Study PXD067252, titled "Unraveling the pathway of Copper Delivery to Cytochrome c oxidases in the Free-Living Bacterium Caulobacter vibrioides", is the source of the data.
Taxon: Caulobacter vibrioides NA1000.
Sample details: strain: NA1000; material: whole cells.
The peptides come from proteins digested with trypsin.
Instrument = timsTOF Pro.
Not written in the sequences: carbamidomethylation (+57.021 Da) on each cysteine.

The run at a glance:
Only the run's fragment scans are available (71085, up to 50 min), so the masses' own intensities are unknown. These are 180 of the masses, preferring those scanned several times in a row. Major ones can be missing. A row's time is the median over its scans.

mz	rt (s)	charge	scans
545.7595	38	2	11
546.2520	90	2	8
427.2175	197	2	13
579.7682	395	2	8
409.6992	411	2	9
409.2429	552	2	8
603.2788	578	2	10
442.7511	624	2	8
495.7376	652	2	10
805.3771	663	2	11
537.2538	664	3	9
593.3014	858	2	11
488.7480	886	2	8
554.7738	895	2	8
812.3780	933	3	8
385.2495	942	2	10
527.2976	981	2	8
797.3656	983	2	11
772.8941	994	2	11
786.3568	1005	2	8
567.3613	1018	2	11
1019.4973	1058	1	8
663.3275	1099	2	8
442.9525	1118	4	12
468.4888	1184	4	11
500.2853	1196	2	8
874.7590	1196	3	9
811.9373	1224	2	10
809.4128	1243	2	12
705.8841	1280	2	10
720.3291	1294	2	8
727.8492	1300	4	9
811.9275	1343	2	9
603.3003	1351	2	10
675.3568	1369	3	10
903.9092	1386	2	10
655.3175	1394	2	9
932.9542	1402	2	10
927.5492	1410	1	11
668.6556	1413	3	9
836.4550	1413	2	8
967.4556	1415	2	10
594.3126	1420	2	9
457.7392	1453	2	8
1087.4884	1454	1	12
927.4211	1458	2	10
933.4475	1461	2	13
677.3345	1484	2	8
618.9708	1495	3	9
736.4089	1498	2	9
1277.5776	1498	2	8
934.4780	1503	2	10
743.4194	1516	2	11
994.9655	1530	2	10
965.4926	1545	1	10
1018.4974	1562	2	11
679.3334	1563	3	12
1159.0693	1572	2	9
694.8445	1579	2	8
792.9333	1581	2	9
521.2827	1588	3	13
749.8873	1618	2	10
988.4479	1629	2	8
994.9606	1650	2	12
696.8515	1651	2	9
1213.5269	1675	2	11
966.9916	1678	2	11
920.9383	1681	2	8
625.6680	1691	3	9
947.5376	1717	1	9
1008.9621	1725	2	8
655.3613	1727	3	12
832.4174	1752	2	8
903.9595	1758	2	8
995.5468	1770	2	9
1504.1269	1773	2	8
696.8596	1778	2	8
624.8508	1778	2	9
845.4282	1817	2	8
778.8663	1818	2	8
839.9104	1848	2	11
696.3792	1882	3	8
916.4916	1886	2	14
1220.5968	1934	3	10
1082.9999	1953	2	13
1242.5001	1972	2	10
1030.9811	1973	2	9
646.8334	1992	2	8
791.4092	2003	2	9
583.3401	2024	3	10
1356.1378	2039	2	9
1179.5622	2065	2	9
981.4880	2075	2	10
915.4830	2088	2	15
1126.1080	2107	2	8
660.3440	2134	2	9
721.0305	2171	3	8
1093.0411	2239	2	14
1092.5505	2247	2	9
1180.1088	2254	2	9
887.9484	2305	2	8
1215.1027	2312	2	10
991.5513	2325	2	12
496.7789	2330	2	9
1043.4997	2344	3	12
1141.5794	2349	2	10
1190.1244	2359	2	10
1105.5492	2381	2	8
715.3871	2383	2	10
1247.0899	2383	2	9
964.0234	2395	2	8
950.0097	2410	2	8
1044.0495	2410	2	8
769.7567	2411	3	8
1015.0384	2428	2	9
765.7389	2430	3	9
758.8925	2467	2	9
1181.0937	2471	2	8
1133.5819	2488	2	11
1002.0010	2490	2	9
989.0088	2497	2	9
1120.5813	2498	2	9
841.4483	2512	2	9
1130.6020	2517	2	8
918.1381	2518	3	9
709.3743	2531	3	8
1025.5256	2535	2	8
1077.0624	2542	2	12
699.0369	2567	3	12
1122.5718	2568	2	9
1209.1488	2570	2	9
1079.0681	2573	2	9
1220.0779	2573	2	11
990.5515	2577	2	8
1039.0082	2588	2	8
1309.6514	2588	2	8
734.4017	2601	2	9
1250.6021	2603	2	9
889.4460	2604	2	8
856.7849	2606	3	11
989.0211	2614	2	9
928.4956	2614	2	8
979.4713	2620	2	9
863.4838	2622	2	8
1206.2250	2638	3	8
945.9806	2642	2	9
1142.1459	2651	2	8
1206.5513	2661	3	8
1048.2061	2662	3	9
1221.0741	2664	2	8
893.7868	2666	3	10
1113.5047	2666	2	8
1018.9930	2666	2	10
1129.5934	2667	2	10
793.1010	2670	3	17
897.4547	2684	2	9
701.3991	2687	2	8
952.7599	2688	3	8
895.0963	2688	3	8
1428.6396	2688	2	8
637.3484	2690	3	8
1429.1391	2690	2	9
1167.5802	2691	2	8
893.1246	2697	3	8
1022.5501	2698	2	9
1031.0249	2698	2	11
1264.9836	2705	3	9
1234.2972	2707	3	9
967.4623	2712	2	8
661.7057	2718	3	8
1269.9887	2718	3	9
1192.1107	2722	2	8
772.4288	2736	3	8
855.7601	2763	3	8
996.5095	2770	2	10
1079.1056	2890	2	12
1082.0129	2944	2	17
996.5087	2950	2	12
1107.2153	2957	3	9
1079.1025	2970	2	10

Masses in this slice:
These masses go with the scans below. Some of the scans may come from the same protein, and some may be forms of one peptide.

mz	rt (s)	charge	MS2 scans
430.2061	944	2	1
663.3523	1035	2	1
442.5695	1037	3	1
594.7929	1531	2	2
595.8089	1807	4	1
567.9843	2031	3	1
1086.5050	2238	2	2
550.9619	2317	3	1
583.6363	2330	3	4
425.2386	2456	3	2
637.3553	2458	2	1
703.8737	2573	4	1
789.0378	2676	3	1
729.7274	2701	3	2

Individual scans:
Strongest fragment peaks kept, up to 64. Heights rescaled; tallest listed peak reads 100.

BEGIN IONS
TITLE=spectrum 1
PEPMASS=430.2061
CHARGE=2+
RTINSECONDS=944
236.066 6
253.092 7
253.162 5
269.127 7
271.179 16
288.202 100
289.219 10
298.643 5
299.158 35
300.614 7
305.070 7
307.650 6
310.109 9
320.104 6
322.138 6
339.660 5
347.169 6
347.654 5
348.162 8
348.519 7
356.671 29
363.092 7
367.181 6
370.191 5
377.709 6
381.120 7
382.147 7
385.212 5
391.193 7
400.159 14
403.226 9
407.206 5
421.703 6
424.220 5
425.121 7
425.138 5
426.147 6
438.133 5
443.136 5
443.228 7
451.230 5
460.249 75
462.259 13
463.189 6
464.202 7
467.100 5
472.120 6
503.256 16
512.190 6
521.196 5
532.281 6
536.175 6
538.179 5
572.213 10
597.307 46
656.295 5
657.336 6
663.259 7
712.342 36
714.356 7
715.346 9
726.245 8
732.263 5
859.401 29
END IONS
Rank 1: FDHGDLR, probability 98%
Matched peaks:
253.092  internal-DH
288.202  y2
299.158  y5²⁺
348.162  y6-NH3²⁺
356.671  y6²⁺
382.147  b3-H2O
400.159  b3
403.226  y3
425.138  internal-DHGD
443.228  y4-NH3
460.249  y4
572.213  b5
597.307  y5
859.401  prec

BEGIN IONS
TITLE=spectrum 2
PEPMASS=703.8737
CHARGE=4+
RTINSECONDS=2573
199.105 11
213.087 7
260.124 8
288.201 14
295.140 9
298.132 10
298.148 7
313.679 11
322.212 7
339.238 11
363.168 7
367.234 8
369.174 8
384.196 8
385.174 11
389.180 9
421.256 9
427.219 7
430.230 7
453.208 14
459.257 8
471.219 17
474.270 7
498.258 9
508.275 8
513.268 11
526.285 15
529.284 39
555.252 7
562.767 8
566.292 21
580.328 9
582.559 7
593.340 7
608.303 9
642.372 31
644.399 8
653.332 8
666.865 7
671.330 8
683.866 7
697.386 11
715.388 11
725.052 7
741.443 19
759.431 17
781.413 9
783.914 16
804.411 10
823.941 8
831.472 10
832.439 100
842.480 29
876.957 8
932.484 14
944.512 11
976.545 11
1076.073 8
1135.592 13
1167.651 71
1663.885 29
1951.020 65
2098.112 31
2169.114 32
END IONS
Rank 1: LLSASATAFSLSPEAAHTLNADLDKLR, probability 90%
Matched peaks:
260.124  internal-SAT
288.201  y2
367.234  b4-H2O
369.174  internal-PEAA
427.219  internal-LSPE
644.399  y5
683.866  y12²⁺
697.386  b8-H2O
715.388  b8
759.431  y6
783.914  y14²⁺
823.941  y15-NH3²⁺
832.439  y15²⁺
932.484  y17²⁺
944.512  y8
1076.073  y20-H2O²⁺
1135.592  y21²⁺
1663.885  y15
1951.020  y18
2098.112  y19
2169.114  b22

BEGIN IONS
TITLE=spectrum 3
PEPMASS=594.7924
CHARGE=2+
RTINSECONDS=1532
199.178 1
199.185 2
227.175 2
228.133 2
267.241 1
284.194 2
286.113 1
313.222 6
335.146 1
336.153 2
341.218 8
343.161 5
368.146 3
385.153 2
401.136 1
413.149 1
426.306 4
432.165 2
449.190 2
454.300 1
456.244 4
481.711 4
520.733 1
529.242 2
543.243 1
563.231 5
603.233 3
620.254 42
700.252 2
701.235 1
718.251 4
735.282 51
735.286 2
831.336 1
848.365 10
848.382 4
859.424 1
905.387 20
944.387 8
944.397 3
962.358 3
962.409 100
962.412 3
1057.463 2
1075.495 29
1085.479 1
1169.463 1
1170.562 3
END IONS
Rank 1: ILGGLDGNNCR, probability 99%
Matched peaks:
199.178  a2
227.175  b2
228.133  internal-LGG
284.194  b3
286.113  internal-GNN
313.222  a4
335.146  y2
341.218  b4
343.161  internal-GGLD
368.146  y6²⁺
426.306  a5
432.165  y3-NH3
449.190  y3
454.300  b5
481.711  y9²⁺
529.242  y10-H2O²⁺
563.231  y4
603.233  y5-NH3
620.254  y5
718.251  y6-NH3
735.286  y6
831.336  y7-NH3
848.365  y7
905.387  y8
944.397  y9-H2O
962.412  y9
1075.495  y10

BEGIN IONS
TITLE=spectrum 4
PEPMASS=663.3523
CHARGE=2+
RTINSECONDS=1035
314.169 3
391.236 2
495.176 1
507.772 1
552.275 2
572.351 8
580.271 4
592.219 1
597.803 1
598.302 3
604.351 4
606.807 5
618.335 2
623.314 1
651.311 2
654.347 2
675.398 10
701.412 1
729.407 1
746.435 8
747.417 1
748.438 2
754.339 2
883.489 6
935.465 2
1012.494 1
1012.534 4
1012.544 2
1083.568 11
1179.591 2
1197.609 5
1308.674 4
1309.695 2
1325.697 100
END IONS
Rank 1: IEAEHAAGRPFK, probability 99%
Matched peaks:
314.169  b3
391.236  y3
552.275  a5
580.271  b5
597.803  y11-H2O²⁺
598.302  y11-NH3²⁺
604.351  y5
606.807  y11²⁺
623.314  a6
651.311  b6
654.347  prec-H2O²⁺
675.398  y6
729.407  y7-NH3
746.435  y7
883.489  y8
935.465  b9
1012.534  y9
1083.568  y10
1179.591  b11
1325.697  prec

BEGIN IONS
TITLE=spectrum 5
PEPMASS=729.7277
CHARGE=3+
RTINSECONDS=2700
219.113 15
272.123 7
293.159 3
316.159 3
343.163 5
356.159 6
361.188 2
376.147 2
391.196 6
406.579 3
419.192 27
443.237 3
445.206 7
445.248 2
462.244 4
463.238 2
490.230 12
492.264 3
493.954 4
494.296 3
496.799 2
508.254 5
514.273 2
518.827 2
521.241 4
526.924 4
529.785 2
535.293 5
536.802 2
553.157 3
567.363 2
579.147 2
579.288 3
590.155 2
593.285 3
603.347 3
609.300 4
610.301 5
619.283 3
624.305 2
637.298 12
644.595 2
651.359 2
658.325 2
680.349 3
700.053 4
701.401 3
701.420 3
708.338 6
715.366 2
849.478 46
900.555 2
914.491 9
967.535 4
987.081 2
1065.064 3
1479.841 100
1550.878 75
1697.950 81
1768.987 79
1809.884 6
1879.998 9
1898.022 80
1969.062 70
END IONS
Rank 1: AFAEAFAPSLLRPDAVAVWR, probability 90%
Matched peaks:
219.113  b2
272.123  internal-AEA
391.196  a4
419.192  b4
443.237  y3-NH3
490.230  b5
514.273  y4-NH3
535.293  y9²⁺
567.363  internal-PSLLR
609.300  a6
619.283  b6-H2O
637.298  b6
701.401  y6
708.338  b7
849.478  y15²⁺
1479.841  y13
1550.878  y14
1697.950  y15
1768.987  y16
1898.022  y17
1969.062  y18

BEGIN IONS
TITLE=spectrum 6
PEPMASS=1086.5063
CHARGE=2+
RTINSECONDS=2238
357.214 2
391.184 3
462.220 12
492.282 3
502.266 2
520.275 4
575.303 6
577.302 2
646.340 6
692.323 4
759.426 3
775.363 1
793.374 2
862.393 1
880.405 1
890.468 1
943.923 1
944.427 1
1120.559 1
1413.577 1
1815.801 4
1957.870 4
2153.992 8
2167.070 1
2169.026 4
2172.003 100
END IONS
Rank 1: LTAAYGDTSGDTEMLAIADEK, probability 99%
Matched peaks:
357.214  b4
391.184  y3
462.220  y4
492.282  a5
502.266  b5-H2O
520.275  b5
575.303  y5
577.302  b6
646.340  y6
692.323  b7
759.426  y7
775.363  b8-H2O
793.374  b8
862.393  b9-H2O
880.405  b9
890.468  y8
943.923  y18²⁺
944.427  y18²⁺ 13C
1120.559  y10
1413.577  b14
1815.801  y17
1957.870  y19
2172.003  prec

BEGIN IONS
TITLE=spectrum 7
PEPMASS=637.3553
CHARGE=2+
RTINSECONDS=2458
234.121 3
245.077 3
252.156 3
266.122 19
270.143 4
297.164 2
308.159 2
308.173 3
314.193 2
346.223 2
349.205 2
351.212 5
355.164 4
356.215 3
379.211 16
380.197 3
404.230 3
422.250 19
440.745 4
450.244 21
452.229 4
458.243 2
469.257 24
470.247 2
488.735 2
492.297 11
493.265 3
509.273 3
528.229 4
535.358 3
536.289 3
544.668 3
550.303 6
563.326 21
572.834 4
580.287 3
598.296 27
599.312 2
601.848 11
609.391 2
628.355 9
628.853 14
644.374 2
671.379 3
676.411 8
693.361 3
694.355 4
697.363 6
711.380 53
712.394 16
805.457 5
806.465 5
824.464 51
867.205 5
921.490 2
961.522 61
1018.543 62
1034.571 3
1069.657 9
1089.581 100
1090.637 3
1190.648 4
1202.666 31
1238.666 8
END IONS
Rank 1: AIAGHLLEFFR, probability 99%
Matched peaks:
266.122  internal-AGH
308.173  internal-GHL
356.215  internal-LLE
422.250  a5
450.244  b5
452.229  y3-NH3
469.257  y3
536.289  y9-H2O²⁺
550.303  b10²⁺
563.326  b6
580.287  y4-H2O
598.296  y4
628.355  prec-H2O²⁺
676.411  b7
694.355  y5-NH3
711.380  y5
805.457  b8
824.464  y6
961.522  y7
1018.543  y8
1089.581  y9
1202.666  y10

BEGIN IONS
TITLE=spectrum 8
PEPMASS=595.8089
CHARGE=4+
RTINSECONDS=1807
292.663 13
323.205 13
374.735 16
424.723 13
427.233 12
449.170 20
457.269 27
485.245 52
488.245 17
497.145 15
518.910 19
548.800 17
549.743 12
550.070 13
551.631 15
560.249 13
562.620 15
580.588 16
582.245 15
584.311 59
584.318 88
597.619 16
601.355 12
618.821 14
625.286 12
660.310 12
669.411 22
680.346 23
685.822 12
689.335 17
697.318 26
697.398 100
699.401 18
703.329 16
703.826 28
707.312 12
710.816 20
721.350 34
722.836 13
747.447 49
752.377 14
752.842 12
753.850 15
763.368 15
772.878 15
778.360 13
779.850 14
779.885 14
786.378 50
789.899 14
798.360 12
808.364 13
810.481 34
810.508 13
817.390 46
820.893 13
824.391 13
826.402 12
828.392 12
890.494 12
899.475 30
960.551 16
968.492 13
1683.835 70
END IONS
Rank 1: QRAEVIIENCAHPDYRPALK, probability 90%
Matched peaks:
292.663  b5²⁺
485.245  b4
548.800  y9²⁺
584.318  b5
697.398  b6
721.350  y12²⁺
747.447  y6
810.481  b7
817.390  b14²⁺
1683.835  y14

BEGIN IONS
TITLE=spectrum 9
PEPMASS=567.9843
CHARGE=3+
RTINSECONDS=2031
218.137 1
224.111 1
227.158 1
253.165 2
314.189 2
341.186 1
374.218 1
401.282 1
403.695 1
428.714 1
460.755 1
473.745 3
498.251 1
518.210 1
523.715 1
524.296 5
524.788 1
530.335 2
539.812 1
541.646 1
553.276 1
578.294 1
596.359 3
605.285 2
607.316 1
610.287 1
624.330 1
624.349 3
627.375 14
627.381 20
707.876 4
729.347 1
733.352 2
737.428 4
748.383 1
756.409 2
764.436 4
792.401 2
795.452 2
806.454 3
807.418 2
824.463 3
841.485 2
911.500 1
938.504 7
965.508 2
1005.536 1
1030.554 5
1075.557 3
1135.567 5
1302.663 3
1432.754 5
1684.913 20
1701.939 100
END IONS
Rank 1: LRPQEISNHPELIR, probability 99%
Matched peaks:
253.165  b2-NH3
314.189  y5²⁺
374.218  y6-NH3²⁺
401.282  y3
460.755  b8-H2O²⁺
530.335  y4
539.812  y9²⁺
578.294  b10-NH3²⁺
607.316  b5-NH3
624.349  b5
627.381  y5
707.876  b12²⁺
737.428  b6
764.436  y6
806.454  b7-H2O
824.463  b7
938.504  b8
965.508  y8
1075.557  b9
1432.754  y12
1701.939  prec

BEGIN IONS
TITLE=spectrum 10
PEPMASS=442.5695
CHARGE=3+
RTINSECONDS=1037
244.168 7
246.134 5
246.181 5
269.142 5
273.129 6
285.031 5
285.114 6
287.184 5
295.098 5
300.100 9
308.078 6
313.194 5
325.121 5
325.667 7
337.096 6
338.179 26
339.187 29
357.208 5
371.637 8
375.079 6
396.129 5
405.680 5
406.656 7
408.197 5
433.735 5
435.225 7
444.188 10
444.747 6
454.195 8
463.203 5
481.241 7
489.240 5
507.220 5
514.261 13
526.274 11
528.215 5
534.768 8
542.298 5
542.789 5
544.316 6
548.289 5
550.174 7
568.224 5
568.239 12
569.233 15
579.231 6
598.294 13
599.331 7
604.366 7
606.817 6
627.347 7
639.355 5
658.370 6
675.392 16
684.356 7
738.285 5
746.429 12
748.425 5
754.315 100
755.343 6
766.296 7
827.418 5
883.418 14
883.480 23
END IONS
The same neutral mass as scan 4, at another charge and at about the same time. Shared peaks include scan 4's y6, y7, y8 and y11²⁺.
Rank 1: IEAEHAAGRPFK, probability 99%
Matched peaks:
433.735  y8-NH3²⁺
542.298  y10²⁺
598.294  y11-NH3²⁺
604.366  y5
606.817  y11²⁺
658.370  y6-NH3
675.392  y6
746.429  y7
883.480  y8

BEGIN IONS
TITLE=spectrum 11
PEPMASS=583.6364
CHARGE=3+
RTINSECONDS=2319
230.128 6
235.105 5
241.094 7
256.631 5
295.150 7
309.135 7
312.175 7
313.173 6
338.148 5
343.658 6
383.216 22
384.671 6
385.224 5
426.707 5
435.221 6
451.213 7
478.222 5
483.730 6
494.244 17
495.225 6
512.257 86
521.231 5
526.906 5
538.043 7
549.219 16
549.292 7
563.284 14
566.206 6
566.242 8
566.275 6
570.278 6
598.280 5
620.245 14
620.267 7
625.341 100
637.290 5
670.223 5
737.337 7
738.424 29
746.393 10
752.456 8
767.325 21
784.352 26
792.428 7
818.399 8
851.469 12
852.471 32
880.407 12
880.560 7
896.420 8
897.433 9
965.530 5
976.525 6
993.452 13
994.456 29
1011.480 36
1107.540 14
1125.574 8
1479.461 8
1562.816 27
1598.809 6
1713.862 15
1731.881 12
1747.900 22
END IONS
Rank 1: WAGNHAFLNLLEAHR, probability 99%
Matched peaks:
230.128  a2
256.631  y4²⁺
295.150  y2-NH3
312.175  y2
313.173  y5²⁺
383.216  y3
494.244  y4-H2O
495.225  y4-NH3
512.257  y4
549.219  b5-NH3
566.242  b5
625.341  y5
637.290  b6
738.424  y6
746.393  y13²⁺
767.325  b7-NH3
784.352  b7
852.471  y7
880.407  b8-NH3
897.433  b8
994.456  b9-NH3
1011.480  b9
1107.540  b10-NH3
1562.816  y14

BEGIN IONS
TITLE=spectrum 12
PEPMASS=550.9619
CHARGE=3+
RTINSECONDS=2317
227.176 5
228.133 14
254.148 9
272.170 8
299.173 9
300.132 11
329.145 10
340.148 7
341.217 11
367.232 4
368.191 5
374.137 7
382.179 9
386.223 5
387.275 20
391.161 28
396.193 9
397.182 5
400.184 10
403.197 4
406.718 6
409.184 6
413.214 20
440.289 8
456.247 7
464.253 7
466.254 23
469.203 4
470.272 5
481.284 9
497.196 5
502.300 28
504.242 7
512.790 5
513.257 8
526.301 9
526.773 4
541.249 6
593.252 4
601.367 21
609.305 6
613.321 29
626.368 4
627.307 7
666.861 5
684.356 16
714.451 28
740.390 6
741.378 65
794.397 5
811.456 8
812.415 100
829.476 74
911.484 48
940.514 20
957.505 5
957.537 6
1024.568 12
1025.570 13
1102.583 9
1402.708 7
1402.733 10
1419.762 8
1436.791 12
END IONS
Rank 1: DVNANLLVAGAFGHPR, probability 99%
Matched peaks:
227.176  internal-LL
228.133  internal-NL
272.170  y2
299.173  internal-ANL
300.132  internal-NAN
329.145  b3
341.217  internal-NLL
382.179  b4-H2O
400.184  b4
406.718  y8²⁺
413.214  internal-NANL
440.289  internal-NLLV
456.247  y9²⁺
466.254  y4
497.196  b5-NH3
512.790  y10²⁺
609.305  b6-H2O
613.321  y5
627.307  b6
684.356  y6
740.390  b7
741.378  y7
812.415  y8
911.484  y9
1024.568  y10
1025.570  y10 13C
1419.762  y14-NH3
1436.791  y14

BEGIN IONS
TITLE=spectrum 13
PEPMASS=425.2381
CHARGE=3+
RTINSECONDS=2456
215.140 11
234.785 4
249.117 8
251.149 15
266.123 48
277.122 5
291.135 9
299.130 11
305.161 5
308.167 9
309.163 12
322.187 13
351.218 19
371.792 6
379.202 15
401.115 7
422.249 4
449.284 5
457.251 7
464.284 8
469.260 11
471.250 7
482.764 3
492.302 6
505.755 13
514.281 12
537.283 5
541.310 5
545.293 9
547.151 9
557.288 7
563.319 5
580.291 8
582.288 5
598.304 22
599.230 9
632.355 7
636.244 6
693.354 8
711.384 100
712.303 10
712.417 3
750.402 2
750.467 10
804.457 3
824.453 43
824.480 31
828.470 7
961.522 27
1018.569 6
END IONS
Same neutral mass as scan 7, in a different charge state and at about the same time. Shared peaks include that scan's b6, y3, y4, y5, y6 and y7.
Rank 1: AIAGHLLEFFR, probability 99%
Matched peaks:
251.149  internal-HL
266.123  internal-AGH
291.135  y4-NH3²⁺
305.161  y2-NH3
322.187  y2
469.260  y3
545.293  y9²⁺
563.319  b6
580.291  y4-H2O
598.304  y4
711.384  y5
824.453  y6
961.522  y7

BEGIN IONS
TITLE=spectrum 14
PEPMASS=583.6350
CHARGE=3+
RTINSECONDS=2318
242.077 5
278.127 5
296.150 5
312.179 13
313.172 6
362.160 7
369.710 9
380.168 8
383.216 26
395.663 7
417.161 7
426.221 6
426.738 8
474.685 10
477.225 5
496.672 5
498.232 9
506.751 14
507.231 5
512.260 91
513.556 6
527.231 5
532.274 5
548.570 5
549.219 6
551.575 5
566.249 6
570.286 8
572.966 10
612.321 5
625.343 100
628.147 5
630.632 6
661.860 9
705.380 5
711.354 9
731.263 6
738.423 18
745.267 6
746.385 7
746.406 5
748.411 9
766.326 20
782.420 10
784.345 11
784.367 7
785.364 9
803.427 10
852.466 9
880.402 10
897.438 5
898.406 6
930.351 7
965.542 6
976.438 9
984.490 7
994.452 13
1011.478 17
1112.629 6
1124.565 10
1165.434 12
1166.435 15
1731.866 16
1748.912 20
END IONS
Same precursor as scan 11 and at about the same time. The peaks in common include scan 11's y2, y3, y4, y5, y5²⁺, y6, y7 and y13²⁺.
Rank 1: WAGNHAFLNLLEAHR, probability 99%
Matched peaks:
312.179  y2
313.172  y5²⁺
369.710  y6²⁺
380.168  internal-AGNH
383.216  y3
426.738  y7²⁺
512.260  y4
549.219  b5-NH3
566.249  b5
625.343  y5
738.423  y6
746.385  y13²⁺
784.345  b7
852.466  y7
880.402  b8-NH3
897.438  b8
965.542  y8
994.452  b9-NH3
1011.478  b9
1112.629  y9
1124.565  b10

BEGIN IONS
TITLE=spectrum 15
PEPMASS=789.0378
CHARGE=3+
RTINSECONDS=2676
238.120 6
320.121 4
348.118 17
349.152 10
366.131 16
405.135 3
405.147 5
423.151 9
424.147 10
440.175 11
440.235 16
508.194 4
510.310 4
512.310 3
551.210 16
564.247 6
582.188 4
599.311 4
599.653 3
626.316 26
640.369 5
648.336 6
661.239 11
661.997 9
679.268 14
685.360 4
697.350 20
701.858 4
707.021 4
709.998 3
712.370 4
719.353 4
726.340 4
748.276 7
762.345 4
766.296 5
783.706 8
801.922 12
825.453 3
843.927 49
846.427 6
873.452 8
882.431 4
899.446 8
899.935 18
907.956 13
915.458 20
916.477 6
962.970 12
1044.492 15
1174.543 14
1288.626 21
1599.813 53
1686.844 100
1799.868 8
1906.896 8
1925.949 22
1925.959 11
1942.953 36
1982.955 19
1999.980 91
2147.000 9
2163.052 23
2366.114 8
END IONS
Rank 1: DSYGQQSPTLLMEAFAWHQR, probability 99%
Matched peaks:
348.118  b3-H2O
349.152  internal-YGQ
366.131  b3
405.135  b4-H2O
423.151  b4
440.235  y3
551.210  b5
626.316  y4
679.268  b6
685.360  internal-PTLLME
697.350  y5
766.296  b7
843.927  y14²⁺
899.446  y15-NH3²⁺
907.956  y15²⁺
915.458  y7
962.970  y16-H2O²⁺
1044.492  y8
1288.626  y10
1599.813  y13
1686.844  y14
1925.949  y16-NH3
1942.953  y16
1982.955  y17-NH3
1999.980  y17
2163.052  y18

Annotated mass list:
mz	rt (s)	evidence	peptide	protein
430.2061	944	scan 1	FDHGDLR	PadR-family transcriptional regulator (A0A0H3CG28)
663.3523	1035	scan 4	IEAEHAAGRPFK	Succinyl-CoA:coenzyme A transferase (A0A0H3CG62)
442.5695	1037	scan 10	IEAEHAAGRPFK	Succinyl-CoA:coenzyme A transferase (A0A0H3CG62)
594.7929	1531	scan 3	ILGGLDGNNCR	cicA
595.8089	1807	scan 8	QRAEVIIENCAHPDYRPALK	Succinyl-CoA:coenzyme A transferase (A0A0H3CG62)
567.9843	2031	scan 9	LRPQEISNHPELIR	Succinyl-CoA:coenzyme A transferase (A0A0H3CG62)
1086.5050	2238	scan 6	LTAAYGDTSGDTEMLAIADEK	cicA
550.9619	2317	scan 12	DVNANLLVAGAFGHPR	Universal stress protein family (A0A0H3C898)
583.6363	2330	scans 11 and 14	WAGNHAFLNLLEAHR	MCP-signal associated domain protein (A0A0H3CB44)
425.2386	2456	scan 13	AIAGHLLEFFR	Succinyl-CoA:coenzyme A transferase (A0A0H3CG62)
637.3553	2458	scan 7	AIAGHLLEFFR	Succinyl-CoA:coenzyme A transferase (A0A0H3CG62)
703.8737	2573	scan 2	LLSASATAFSLSPEAAHTLNADLDKLR	Succinyl-CoA:coenzyme A transferase (A0A0H3CG62)
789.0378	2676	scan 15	DSYGQQSPTLLMEAFAWHQR	Succinyl-CoA:coenzyme A transferase (A0A0H3CG62)
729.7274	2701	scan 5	AFAEAFAPSLLRPDAVAVWR	cicA

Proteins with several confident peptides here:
- Scans 2, 4, 7, 8, 9, 10, 13 and 15: 6 peptides of Succinyl-CoA:coenzyme A transferase (CCNA_03840, A0A0H3CG62). These scans cover residues 63-74, 251-261, 319-345, 350-363, 458-477 and 486-505 of its 514 residues.
- Scans 3, 5 and 6: 3 peptides of Protein CicA (cicA, B8GX15). These scans cover residues 100-119, 164-174 and 192-212 of its 222 residues.